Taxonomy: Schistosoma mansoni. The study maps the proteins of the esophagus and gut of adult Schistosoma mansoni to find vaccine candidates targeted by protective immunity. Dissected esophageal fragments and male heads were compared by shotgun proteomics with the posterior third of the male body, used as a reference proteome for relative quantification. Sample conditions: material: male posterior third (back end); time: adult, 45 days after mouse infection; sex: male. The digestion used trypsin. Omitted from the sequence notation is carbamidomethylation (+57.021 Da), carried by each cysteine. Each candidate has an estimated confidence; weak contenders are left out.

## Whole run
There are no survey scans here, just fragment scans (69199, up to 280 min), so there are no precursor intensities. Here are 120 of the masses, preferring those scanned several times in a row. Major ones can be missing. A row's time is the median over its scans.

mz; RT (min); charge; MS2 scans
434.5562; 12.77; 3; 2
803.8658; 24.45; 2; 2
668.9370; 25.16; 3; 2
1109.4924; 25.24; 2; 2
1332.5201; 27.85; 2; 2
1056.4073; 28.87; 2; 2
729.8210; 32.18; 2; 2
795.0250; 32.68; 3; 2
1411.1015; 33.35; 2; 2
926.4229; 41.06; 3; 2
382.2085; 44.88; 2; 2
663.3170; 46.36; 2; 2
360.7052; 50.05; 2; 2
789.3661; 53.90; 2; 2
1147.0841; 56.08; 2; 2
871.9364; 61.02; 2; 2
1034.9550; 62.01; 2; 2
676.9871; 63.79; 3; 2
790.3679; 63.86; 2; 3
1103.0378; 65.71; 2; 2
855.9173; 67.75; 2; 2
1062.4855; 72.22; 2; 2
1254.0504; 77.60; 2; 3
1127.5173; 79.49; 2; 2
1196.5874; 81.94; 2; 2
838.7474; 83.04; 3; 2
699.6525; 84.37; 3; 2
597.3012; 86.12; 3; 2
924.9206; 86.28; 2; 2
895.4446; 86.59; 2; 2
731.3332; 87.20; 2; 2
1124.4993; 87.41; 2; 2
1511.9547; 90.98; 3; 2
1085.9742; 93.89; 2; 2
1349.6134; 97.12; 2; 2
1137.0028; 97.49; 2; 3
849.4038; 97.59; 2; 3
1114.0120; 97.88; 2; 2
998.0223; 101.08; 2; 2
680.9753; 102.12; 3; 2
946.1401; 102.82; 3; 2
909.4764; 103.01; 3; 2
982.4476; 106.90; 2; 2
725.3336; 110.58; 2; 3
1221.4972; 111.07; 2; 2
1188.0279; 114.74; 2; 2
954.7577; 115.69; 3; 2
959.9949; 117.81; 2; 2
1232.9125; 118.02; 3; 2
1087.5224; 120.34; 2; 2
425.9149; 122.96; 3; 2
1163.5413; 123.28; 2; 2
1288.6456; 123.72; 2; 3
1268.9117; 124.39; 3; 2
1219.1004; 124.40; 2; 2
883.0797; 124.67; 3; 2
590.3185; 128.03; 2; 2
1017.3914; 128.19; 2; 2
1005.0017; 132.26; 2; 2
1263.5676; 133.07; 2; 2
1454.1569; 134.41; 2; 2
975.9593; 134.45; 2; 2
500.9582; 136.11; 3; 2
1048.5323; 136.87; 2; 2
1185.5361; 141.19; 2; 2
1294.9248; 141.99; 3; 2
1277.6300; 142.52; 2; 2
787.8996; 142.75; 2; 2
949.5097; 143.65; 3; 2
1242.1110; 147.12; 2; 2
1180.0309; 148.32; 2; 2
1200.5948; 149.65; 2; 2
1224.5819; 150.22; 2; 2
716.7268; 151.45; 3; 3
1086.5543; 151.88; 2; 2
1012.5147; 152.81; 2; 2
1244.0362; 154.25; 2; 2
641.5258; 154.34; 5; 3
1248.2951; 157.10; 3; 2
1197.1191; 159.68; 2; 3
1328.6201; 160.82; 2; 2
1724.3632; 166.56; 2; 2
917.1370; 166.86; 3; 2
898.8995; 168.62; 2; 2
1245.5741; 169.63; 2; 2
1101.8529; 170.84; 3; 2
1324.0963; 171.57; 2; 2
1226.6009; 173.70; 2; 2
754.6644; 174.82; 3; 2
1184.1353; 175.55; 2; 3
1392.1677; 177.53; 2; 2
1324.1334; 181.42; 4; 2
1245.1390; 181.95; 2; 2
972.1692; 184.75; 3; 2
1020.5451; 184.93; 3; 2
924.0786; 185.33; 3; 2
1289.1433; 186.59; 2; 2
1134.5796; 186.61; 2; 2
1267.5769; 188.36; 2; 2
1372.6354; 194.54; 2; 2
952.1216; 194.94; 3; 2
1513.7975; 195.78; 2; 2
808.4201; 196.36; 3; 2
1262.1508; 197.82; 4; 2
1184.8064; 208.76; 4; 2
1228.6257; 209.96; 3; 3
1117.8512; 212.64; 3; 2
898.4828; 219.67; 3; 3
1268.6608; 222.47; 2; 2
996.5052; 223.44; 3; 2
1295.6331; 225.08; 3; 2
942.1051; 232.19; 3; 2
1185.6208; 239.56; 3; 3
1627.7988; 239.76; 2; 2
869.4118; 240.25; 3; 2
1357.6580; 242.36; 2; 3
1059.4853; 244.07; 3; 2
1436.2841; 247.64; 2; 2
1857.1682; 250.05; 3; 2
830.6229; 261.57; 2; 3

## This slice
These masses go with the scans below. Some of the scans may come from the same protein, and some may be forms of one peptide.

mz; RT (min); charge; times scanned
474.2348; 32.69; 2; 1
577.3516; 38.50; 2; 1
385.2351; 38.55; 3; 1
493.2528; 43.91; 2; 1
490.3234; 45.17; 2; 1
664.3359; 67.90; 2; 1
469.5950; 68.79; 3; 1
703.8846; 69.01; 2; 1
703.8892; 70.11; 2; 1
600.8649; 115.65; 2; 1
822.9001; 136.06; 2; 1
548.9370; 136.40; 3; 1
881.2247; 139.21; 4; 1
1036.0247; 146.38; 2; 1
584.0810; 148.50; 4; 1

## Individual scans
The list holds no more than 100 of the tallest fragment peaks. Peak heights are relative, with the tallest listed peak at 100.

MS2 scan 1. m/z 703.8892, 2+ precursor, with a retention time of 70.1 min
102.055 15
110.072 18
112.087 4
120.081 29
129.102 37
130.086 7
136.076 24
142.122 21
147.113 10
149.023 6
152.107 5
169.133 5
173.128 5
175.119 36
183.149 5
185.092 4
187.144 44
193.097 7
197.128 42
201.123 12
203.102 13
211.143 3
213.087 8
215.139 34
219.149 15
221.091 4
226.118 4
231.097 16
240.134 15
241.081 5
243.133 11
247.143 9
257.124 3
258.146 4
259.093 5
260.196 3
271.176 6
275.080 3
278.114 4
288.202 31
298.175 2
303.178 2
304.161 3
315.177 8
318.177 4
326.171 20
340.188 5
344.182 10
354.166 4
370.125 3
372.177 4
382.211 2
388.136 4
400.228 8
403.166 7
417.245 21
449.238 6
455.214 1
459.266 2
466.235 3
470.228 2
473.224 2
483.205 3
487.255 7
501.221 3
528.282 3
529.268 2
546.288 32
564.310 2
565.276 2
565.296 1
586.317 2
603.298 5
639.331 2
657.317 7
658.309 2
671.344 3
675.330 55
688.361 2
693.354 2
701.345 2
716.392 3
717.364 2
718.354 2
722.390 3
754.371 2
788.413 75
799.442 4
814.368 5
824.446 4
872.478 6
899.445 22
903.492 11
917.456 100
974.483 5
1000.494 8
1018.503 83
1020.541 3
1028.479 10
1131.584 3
Marked peaks: 147.11 [y1 +K], 318.18 [y3 +GN], 417.25 [y4 +V], 564.31 [y5 +F], 693.35 [y6 +E], 903.49 [y8 +PI], 247.14 [b2 +FV], 129.10 [y1-H2O], 130.09 [y1-NH3], 487.26 [b4-NH3], 565.30 [b10-NH3++], 219.15 [a2], 102.06 [Imm-E], 120.08 [Imm-F]
Candidates, best first:
  FVEKPIEFVGNK 90%
From: mannose-1-phosphate guanylyltransferase (A0A3Q0KDS2)

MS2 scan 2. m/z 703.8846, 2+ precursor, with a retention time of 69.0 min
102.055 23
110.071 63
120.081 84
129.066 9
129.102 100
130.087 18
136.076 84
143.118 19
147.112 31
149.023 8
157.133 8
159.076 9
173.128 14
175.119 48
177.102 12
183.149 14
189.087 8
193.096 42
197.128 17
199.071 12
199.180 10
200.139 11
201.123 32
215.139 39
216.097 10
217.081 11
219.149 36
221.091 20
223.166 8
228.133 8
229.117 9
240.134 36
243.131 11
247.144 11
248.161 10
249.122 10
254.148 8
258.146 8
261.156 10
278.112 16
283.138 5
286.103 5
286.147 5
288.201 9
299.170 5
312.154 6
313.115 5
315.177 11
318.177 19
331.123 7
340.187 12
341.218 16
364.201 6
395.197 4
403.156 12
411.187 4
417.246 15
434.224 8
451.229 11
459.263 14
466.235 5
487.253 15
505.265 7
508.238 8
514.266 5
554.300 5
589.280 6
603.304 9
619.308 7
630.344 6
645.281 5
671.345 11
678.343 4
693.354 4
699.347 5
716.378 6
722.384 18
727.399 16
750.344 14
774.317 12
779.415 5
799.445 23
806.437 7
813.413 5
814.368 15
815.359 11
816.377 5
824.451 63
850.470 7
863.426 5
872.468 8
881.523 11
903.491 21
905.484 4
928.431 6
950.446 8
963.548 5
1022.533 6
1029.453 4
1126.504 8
The same precursor as scan 1. The peaks in common include scan 1's b2, y1, y3, y4, y6 and y8.
Marked peaks: 147.11 [y1 +K], 261.16 [y2 +N], 318.18 [y3 +G], 417.25 [y4 +V], 693.35 [y6 +EF], 806.44 [y7 +I], 903.49 [y8 +P], 247.14 [b2 +FV], 129.10 [y1-H2O], 130.09 [y1-NH3], 487.25 [b4-NH3], 219.15 [a2], 102.06 [Imm-E], 120.08 [Imm-F]
Candidates, best first:
  FVEKPIEFVGNK 99%
From: mannose-1-phosphate guanylyltransferase (A0A3Q0KDS2)

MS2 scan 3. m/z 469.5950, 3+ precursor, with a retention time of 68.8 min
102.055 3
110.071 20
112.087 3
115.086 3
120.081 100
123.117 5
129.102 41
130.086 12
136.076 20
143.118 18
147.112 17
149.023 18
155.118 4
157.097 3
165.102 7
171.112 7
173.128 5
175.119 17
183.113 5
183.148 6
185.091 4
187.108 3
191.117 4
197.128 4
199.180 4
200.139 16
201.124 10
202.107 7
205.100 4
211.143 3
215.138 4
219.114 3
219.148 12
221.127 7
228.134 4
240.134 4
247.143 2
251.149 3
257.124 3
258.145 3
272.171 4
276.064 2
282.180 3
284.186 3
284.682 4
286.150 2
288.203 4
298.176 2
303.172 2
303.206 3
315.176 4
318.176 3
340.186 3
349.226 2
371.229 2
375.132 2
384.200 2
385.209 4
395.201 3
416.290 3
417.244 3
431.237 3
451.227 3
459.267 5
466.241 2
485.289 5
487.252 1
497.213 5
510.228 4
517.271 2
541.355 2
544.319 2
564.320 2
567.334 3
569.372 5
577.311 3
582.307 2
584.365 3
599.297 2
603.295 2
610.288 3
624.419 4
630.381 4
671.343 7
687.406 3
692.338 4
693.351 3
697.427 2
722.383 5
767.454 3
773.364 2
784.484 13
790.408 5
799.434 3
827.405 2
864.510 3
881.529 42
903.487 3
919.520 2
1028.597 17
The same neutral mass as scan 1, at another charge. Recurring here: scan 1's b2, y1, y3, y4, y6 and y8.
Marked peaks: 147.11 [y1 +K], 318.18 [y3 +GN], 417.24 [y4 +V], 693.35 [y6 +EF], 903.49 [y8 +PI], 247.14 [b2 +FV], 129.10 [y1-H2O], 130.09 [y1-NH3], 487.25 [b4-NH3], 219.15 [a2], 340.19 [internal PIE], 102.06 [Imm-E], 120.08 [Imm-F]
Candidates, best first:
  FVEKPIEFVGNK 99%
From: mannose-1-phosphate guanylyltransferase (A0A3Q0KDS2)

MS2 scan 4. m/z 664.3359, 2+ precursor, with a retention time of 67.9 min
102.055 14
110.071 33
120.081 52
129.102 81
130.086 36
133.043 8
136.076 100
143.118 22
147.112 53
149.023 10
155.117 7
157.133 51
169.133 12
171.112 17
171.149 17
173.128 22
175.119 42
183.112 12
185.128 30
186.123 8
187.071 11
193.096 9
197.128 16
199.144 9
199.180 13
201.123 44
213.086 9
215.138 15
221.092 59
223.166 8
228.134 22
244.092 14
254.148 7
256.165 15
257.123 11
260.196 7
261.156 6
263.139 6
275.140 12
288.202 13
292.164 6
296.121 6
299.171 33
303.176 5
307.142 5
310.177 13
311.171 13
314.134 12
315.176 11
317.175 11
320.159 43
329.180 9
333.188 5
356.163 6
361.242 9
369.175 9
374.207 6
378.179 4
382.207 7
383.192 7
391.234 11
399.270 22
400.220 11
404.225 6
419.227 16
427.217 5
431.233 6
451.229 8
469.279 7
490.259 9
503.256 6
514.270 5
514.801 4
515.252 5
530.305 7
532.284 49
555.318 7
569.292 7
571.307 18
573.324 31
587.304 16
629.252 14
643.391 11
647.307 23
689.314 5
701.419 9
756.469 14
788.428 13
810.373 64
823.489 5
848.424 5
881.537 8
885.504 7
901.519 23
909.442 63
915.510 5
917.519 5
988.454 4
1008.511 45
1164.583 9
Marked peaks: 175.12 [y1 +R], 333.19 [y3 +TG], 404.23 [y4 +A], 532.28 [y5 +Q], 647.31 [y6 +D], 810.37 [y7 +Y], 909.44 [y8 +V], 1008.51 [y9 +V], 221.09 [b2 +YG], 320.16 [b3 +V], 419.23 [b4 +V], 315.18 [y3-H2O], 514.27 [y5-H2O], 515.25 [y5-NH3], 193.10 [a2], 292.16 [a3], 391.23 [a4], 256.17 [internal GVV], 136.08 [Imm-Y]
Candidates, best first:
  YGVVVYDQATGR 99%
From: mannose-1-phosphate guanylyltransferase (A0A3Q0KDS2)

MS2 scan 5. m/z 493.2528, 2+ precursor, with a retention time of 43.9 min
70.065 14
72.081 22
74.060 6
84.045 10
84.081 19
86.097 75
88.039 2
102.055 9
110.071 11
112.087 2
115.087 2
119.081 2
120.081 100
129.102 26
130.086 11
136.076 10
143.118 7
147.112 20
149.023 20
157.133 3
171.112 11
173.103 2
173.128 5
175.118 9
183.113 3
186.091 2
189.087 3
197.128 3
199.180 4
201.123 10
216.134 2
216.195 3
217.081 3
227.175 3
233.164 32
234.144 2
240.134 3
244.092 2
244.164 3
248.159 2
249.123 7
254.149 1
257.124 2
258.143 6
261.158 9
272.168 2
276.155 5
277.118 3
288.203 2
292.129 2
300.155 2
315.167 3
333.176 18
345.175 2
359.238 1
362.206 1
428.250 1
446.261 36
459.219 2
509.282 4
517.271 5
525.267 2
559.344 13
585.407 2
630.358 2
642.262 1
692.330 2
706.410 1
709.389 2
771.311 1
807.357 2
Marked peaks: 147.11 [y1 +K], 234.14 [y2 +S], 362.21 [y3 +Q], 525.27 [y4 +Y], 709.39 [y6 +AL], 277.12 [b2 +FE], 129.10 [y1-H2O], 130.09 [y1-NH3], 216.13 [y2-H2O], 345.18 [y3-NH3], 249.12 [a2], 84.05 [Imm-E-H2O], 84.08 [Imm-K-NH3], 86.10 [Imm-L/I], 102.06 [Imm-E], 120.08 [Imm-F], 136.08 [Imm-Y]
Candidates, best first:
  FEALYQSK 99%
From: Formin binding protein and related proteins (A0A3Q0KHD4)

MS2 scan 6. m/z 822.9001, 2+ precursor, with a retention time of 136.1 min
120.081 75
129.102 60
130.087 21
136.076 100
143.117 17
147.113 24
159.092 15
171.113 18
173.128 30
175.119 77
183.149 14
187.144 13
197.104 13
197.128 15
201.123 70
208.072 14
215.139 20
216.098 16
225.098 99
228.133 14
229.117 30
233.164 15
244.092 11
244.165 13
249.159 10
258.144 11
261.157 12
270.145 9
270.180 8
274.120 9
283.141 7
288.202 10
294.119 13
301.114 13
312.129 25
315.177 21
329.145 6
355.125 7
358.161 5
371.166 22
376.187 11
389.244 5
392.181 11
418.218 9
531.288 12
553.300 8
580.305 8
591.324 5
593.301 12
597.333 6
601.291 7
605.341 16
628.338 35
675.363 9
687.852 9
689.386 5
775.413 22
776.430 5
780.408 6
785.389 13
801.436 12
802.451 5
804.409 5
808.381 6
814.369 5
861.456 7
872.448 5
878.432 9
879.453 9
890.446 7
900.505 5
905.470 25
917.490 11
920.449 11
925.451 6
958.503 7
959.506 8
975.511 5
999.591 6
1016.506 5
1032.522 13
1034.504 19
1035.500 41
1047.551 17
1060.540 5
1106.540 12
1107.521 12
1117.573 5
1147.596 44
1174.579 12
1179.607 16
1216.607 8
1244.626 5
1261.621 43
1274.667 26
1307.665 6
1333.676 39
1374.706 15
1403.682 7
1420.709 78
Marked peaks: 175.12 [y1 +R], 418.22 [y3 +GW], 804.41 [y6 +CII], 905.47 [y7 +T], 1034.50 [y8 +E], 1147.60 [y9 +L], 1333.68 [y10 +W], 1420.71 [y11 +S], 225.10 [b2 +SH], 312.13 [b3 +S], 1016.51 [y8-H2O], 1403.68 [y11-NH3], 294.12 [b3-H2O], 197.10 [a2], 159.09 [Imm-W]
Candidates, best first:
  SHSWLETCIIGWR 99%
From: mannose-1-phosphate guanylyltransferase (A0A3Q0KDS2)

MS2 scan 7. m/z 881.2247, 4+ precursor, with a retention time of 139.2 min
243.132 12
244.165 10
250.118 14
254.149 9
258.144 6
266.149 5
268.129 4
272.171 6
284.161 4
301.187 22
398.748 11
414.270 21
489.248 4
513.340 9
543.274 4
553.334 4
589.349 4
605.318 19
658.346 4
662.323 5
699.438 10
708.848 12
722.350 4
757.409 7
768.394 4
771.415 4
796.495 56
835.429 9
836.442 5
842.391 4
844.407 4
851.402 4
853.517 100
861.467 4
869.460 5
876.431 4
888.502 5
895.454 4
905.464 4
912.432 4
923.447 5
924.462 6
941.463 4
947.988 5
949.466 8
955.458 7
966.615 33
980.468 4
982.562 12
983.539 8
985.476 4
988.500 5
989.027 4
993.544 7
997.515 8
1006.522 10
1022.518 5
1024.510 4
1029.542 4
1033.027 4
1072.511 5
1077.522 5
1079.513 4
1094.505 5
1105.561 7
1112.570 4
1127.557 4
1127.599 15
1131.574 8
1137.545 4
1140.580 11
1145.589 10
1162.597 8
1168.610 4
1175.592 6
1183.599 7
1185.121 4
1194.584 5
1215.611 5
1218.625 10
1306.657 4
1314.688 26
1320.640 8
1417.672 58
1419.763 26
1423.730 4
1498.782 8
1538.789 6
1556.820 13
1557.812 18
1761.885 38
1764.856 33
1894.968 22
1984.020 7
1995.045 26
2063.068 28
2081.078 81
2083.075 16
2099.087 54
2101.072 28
Marked peaks: 244.17 [y2 +PK], 301.19 [y3 +G], 414.27 [y4 +I], 513.34 [y5 +V], 699.44 [y7 +SV], 796.50 [y8 +P], 398.75 [y8++], 853.52 [y9 +G], 966.62 [y10 +L], 983.54 [y20++], 243.13 [b2 +EL], 923.45 [b9], 980.47 [b10 +G], 1094.51 [b11 +N], 1306.66 [b13 +VL], 1419.76 [b14 +I], 1556.82 [b15 +H], 1006.52 [b20++], 2099.09 [b21 +S], 284.16 [y3-NH3], 768.39 [b8-H2O], 905.46 [b9-H2O], 1175.59 [b12-H2O], 1538.79 [b15-H2O], 869.46 [b17-NH3++], 1894.97 [b19-H2O], 947.99 [b19-H2O++], 1995.05 [b20-NH3], 997.52 [b20-H2O++], 2081.08 [b21-H2O], 1140.58 [b23-NH3++], 258.14 [internal ASV], 543.27 [internal PTASVS], 553.33 [internal PSVVIG], 1557.81 [b15 iso1]
Candidates, best first:
  ELATGSNIHGNVLIHPTASVSPTCVLGPSVVIGPK 99%
From: mannose-1-phosphate guanylyltransferase (A0A3Q0KDS2)

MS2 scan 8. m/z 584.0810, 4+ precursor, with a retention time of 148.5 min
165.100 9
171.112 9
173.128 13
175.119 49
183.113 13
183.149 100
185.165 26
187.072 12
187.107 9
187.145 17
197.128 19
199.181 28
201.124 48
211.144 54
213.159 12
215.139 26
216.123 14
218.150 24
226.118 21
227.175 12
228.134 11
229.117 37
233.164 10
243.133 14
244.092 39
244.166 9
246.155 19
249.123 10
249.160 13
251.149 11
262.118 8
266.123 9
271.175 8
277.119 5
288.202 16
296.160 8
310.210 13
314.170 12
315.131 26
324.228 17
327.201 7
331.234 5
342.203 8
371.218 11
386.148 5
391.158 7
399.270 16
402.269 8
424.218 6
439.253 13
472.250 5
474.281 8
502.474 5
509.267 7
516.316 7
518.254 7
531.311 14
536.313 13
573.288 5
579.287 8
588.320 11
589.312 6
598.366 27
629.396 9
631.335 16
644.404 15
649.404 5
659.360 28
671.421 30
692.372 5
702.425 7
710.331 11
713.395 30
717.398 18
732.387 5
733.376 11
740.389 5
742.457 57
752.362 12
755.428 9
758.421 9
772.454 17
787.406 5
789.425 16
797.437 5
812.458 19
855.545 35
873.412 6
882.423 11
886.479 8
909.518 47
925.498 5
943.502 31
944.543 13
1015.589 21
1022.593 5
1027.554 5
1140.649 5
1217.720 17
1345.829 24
Marked peaks: 218.15 [y2 +AK], 331.23 [y3 +L], 402.27 [y4 +A], 531.31 [y5 +E], 644.40 [y6 +I], 772.45 [y7 +Q], 909.52 [y8 +H], 1022.59 [y9 +L], 1345.83 [y12 +PLL], 211.14 [b2 +PI], 310.21 [b3 +V], 439.25 [b4 +E], 201.12 [y2-NH3], 755.43 [y7-NH3], 183.15 [a2], 296.16 [internal IEA-H2O], 314.17 [internal IEA], 324.23 [internal PLL], 342.20 [internal IVE], 702.43 [internal PLLLHQ]
Candidates, best first:
  PIVEFCNKPLLLHQIEALAK 99%
From: mannose-1-phosphate guanylyltransferase (A0A3Q0KDS2)

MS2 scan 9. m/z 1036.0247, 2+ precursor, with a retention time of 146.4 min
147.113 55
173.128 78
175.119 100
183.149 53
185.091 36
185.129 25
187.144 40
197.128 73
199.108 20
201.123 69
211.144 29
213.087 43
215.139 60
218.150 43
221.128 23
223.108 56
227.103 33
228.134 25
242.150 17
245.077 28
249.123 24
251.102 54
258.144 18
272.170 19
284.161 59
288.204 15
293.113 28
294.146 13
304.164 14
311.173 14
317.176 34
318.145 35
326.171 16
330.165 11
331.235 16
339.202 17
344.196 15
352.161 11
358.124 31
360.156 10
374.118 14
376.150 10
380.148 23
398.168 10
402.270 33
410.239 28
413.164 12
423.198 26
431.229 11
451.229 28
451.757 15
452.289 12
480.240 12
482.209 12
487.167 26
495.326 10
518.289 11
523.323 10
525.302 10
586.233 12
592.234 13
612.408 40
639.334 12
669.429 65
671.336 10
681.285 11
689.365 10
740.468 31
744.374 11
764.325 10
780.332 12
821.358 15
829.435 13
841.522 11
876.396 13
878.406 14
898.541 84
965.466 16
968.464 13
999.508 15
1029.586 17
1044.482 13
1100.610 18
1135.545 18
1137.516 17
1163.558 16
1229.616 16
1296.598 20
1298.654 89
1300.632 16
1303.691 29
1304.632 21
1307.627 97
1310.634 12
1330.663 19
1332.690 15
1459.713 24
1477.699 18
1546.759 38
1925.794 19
Marked peaks: 147.11 [y1 +K], 218.15 [y2 +A], 331.24 [y3 +L], 402.27 [y4 +A], 612.41 [y6 +PI], 669.43 [y7 +G], 740.47 [y8 +A], 841.52 [y9 +T], 898.54 [y10 +G], 1029.59 [y11 +M], 1100.61 [y12 +A], 215.14 [b2 +IT], 201.12 [y2-NH3], 197.13 [b2-H2O], 344.20 [b3-H2O], 431.23 [b4-H2O], 187.14 [a2], 339.20 [internal AGPI], 380.15 [internal SYE]
Candidates, best first:
  ITFSYETEAMGTAGPIALAK 99%
From: mannose-1-phosphate guanylyltransferase (A0A3Q0KDS2)

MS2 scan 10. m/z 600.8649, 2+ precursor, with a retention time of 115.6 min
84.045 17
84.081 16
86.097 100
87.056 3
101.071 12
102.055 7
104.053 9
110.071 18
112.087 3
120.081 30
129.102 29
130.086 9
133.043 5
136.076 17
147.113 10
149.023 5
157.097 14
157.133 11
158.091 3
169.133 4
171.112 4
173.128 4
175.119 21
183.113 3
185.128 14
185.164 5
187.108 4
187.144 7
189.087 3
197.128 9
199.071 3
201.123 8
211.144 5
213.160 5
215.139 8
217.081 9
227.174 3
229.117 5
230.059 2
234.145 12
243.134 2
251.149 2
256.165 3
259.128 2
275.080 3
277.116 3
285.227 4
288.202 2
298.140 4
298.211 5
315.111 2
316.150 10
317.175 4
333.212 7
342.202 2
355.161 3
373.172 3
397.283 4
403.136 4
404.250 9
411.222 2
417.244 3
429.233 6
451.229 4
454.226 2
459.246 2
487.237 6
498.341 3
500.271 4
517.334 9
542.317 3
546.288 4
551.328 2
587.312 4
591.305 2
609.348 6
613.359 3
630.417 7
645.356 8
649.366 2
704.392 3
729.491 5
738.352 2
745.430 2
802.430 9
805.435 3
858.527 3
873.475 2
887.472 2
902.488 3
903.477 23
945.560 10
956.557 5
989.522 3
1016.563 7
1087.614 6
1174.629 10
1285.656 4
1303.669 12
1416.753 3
Marked peaks: 147.11 [y1 +K], 234.15 [y2 +S], 333.21 [y3 +V], 404.25 [y4 +A], 517.33 [y5 +L], 630.42 [y6 +I], 729.49 [y7 +V], 858.53 [y8 +E], 945.56 [y9 +S], 551.33 [y11++ +GV], 157.10 [b2 +VG], 256.17 [b3 +V], 130.09 [y1-NH3], 454.23 [b5-H2O], 129.10 [a2], 298.14 [internal VSE-H2O], 298.21 [internal ILA], 316.15 [internal VSE], 342.20 [internal EVI], 373.17 [internal GVSE], 397.28 [internal VILA], 429.23 [internal SEVI], 84.05 [Imm-E-H2O], 84.08 [Imm-K-NH3], 86.10 [Imm-L/I], 102.06 [Imm-E]
Candidates, best first:
  VGVSEVILAVSK 99%
From: mannose-1-phosphate guanylyltransferase (A0A3Q0KDS2)

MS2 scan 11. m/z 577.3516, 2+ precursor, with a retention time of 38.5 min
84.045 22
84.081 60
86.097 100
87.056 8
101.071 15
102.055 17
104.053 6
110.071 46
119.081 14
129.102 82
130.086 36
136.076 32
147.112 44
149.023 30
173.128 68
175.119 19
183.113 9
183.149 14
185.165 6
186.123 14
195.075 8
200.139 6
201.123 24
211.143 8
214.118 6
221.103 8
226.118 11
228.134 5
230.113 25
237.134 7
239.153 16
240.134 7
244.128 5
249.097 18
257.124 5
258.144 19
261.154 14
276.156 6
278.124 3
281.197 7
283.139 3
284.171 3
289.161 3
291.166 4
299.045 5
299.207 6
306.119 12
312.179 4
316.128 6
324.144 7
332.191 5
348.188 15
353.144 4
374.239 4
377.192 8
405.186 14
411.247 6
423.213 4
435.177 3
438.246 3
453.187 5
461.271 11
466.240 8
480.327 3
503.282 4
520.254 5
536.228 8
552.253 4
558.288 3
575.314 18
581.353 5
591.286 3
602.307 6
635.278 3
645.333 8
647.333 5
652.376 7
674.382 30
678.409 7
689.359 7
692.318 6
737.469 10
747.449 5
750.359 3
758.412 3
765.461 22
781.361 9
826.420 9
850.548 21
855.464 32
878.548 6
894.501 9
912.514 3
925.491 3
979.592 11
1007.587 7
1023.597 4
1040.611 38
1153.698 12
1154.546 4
Marked peaks: 147.11 [y1 +K], 276.16 [y2 +E], 289.16 [y5++ +TSI], 674.38 [y6 +P], 1040.61 [y9 +PLR], 211.14 [b2 +IP], 480.33 [b4 +LR], 765.46 [b7 +PTS], 878.55 [b8 +I], 1007.59 [b9 +E], 129.10 [y1-H2O], 130.09 [y1-NH3], 258.14 [y2-H2O], 1023.60 [y9-NH3], 747.45 [b7-H2O], 183.15 [a2], 737.47 [a7], 850.55 [a8], 979.59 [a9], 1153.70 [precursor], 652.38 [internal PLRPTS], 84.05 [Imm-E-H2O], 84.08 [Imm-K-NH3], 86.10 [Imm-L/I], 102.06 [Imm-E]
Candidates, best first:
  IPLRPTSIEK 99%
From: mannose-1-phosphate guanylyltransferase (A0A3Q0KDS2)
Probable second peptide in the scan: TQVHWEINK, 2+, precursor 577.80. Ions: 230.11 [b2], 261.15 [y2], 374.24 [y3], 466.24 [b4], 503.28 [y4], 689.36 [y5], 781.36 [b6], 826.42 [y6], 925.49 [y7]

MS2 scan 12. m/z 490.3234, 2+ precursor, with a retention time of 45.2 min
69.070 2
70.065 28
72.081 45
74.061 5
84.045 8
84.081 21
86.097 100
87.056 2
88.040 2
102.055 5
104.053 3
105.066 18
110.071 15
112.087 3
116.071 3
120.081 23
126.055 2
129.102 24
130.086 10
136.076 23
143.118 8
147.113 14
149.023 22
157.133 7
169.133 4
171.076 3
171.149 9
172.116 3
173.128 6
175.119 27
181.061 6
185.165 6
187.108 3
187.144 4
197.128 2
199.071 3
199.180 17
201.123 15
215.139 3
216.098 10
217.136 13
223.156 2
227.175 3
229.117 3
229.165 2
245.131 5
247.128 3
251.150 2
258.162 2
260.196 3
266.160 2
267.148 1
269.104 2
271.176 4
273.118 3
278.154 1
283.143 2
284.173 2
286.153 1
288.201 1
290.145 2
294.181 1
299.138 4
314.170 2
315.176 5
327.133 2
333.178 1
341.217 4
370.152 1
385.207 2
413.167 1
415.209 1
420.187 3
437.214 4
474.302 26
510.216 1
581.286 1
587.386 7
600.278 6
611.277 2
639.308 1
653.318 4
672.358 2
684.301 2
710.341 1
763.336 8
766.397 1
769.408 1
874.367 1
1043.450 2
Marked peaks: none made
Candidates, best first: unidentified

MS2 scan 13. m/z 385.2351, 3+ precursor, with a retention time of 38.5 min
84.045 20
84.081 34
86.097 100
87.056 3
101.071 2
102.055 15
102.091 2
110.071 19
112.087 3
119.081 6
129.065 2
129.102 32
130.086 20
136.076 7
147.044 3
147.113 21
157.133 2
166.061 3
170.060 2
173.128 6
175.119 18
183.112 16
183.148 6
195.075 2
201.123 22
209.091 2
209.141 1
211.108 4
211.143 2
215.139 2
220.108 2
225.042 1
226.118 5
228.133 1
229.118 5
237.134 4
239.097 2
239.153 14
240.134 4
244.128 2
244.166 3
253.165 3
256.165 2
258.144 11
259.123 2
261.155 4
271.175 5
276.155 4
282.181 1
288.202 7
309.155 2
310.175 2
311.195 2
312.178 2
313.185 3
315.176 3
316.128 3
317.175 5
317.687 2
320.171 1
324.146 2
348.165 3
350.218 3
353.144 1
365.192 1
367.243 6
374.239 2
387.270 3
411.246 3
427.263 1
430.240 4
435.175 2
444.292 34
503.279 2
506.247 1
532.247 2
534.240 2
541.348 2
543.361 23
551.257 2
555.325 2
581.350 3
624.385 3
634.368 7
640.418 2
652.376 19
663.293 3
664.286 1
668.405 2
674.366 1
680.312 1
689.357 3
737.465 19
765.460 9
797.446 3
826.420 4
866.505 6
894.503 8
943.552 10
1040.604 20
Same neutral mass as scan 11, at another charge and at about the same time. Recurring here: that scan's b2, b7, y1, y2, y6 and y9.
Marked peaks: 147.11 [y1 +K], 276.16 [y2 +E], 674.37 [y6], 943.55 [y8 +LR], 1040.60 [y9 +P], 211.14 [b2 +IP], 765.46 [b7], 129.10 [y1-H2O], 130.09 [y1-NH3], 258.14 [y2-H2O], 183.15 [a2], 737.47 [a7], 367.24 [internal PLR], 652.38 [internal PLRPTS], 84.05 [Imm-E-H2O], 84.08 [Imm-K-NH3], 86.10 [Imm-L/I], 102.06 [Imm-E], 112.09 [Imm-R-NH3]
Candidates, best first:
  IPLRPTSIEK 99%
From: mannose-1-phosphate guanylyltransferase (A0A3Q0KDS2)

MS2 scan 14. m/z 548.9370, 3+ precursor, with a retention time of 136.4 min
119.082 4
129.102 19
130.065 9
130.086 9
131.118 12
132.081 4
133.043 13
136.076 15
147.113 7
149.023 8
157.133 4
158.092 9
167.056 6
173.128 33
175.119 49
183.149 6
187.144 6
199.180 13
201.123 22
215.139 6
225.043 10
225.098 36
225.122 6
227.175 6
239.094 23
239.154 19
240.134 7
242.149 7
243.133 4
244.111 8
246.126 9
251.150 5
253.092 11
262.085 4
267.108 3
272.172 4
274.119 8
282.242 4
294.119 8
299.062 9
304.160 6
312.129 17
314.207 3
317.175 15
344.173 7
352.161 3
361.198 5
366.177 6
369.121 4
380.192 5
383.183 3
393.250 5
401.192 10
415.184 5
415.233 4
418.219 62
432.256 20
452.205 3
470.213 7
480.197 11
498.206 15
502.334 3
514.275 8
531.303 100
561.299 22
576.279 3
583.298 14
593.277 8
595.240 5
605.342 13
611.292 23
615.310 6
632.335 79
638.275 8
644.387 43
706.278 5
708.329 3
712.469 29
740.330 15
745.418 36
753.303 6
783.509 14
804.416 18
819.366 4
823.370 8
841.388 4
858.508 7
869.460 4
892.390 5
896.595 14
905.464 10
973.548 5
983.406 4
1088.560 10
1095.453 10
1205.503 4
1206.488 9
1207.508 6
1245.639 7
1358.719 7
The same neutral mass as scan 6, at another charge and at about the same time. Shared peaks include that scan's b2, b3, y1, y3, y6 and y7.
Marked peaks: 175.12 [y1 +R], 361.20 [y2 +W], 418.22 [y3 +G], 531.30 [y4 +I], 644.39 [y5 +I], 804.42 [y6 +C], 905.46 [y7 +T], 225.10 [b2 +SH], 312.13 [b3 +S], 498.21 [b4 +W], 611.29 [b5 +L], 740.33 [b6 +E], 841.39 [b7 +T], 158.09 [y1-NH3], 344.17 [y2-NH3], 401.19 [y3-NH3], 514.28 [y4-NH3], 294.12 [b3-H2O], 480.20 [b4-H2O], 593.28 [b5-H2O], 823.37 [b7-H2O], 983.41 [b8-H2O], 470.21 [a4], 583.30 [a5], 133.04 [Imm-C(cam)]
Candidates, best first:
  SHSWLETCIIGWR 99%
From: mannose-1-phosphate guanylyltransferase (A0A3Q0KDS2)

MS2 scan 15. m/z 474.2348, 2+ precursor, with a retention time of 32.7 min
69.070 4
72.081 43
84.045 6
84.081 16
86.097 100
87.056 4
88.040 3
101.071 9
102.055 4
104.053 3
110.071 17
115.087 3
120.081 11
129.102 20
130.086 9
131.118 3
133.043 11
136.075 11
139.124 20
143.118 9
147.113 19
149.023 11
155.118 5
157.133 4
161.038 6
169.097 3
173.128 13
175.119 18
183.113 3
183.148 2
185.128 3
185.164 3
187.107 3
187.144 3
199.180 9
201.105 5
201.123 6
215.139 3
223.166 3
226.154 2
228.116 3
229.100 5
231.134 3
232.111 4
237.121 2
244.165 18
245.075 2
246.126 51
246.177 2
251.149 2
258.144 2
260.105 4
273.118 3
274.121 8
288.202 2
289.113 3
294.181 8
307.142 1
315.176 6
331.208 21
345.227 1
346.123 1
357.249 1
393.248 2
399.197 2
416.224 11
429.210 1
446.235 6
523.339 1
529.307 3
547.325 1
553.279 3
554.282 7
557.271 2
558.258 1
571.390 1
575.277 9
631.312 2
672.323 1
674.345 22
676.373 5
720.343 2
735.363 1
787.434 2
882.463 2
Marked peaks: 175.12 [y1 +R], 331.21 [y3 +GV], 446.24 [y4 +D], 575.28 [y5 +E], 674.35 [y6 +V], 787.43 [y7 +I], 274.12 [b2 +CI], 429.21 [y4-NH3], 557.27 [y5-H2O], 133.04 [a1], 246.13 [a2], 245.08 [internal ED], 72.08 [Imm-V], 84.05 [Imm-E-H2O], 86.10 [Imm-L/I], 88.04 [Imm-D], 102.06 [Imm-E]
Candidates, best first:
  CIVEDGVR 99%
From: mannose-1-phosphate guanylyltransferase (A0A3Q0KDS2)
Probable second peptide in the scan: SGQFIPGSR, 2+, precursor 474.75. Ions: 273.12 [b3], 416.22 [y4], 529.31 [y5], 676.37 [y6]

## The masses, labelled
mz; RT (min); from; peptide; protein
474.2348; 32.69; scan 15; CIVEDGVR; mannose-1-phosphate guanylyltransferase (A0A3Q0KDS2)
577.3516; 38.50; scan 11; IPLRPTSIEK; mannose-1-phosphate guanylyltransferase (A0A3Q0KDS2)
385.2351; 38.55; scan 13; IPLRPTSIEK; mannose-1-phosphate guanylyltransferase (A0A3Q0KDS2)
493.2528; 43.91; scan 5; FEALYQSK; Formin binding protein and related proteins (A0A3Q0KHD4)
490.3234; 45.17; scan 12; unlabelled; -
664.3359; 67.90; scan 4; YGVVVYDQATGR; mannose-1-phosphate guanylyltransferase (A0A3Q0KDS2)
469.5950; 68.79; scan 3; FVEKPIEFVGNK; mannose-1-phosphate guanylyltransferase (A0A3Q0KDS2)
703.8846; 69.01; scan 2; FVEKPIEFVGNK; mannose-1-phosphate guanylyltransferase (A0A3Q0KDS2)
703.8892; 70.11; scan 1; FVEKPIEFVGNK; mannose-1-phosphate guanylyltransferase (A0A3Q0KDS2)
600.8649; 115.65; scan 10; VGVSEVILAVSK; mannose-1-phosphate guanylyltransferase (A0A3Q0KDS2)
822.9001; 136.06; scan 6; SHSWLETCIIGWR; mannose-1-phosphate guanylyltransferase (A0A3Q0KDS2)
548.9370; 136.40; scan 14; SHSWLETCIIGWR; mannose-1-phosphate guanylyltransferase (A0A3Q0KDS2)
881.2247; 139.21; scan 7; ELATGSNIHGNVLIHPTASVSPTCVLGPSVVIGPK; mannose-1-phosphate guanylyltransferase (A0A3Q0KDS2)
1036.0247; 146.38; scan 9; ITFSYETEAMGTAGPIALAK; mannose-1-phosphate guanylyltransferase (A0A3Q0KDS2)
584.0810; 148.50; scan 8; PIVEFCNKPLLLHQIEALAK; mannose-1-phosphate guanylyltransferase (A0A3Q0KDS2)

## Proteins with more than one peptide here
- Scans 1, 2, 3, 4, 6, 7, 8, 9, 10, 11, 13, 14 and 15: 9 peptides of mannose-1-phosphate guanylyltransferase (A0A3Q0KDS2). These scans cover residues 24-55, 78-97, 147-158, 162-173, 189-198, 247-289 and 303-315 of its 364 residues.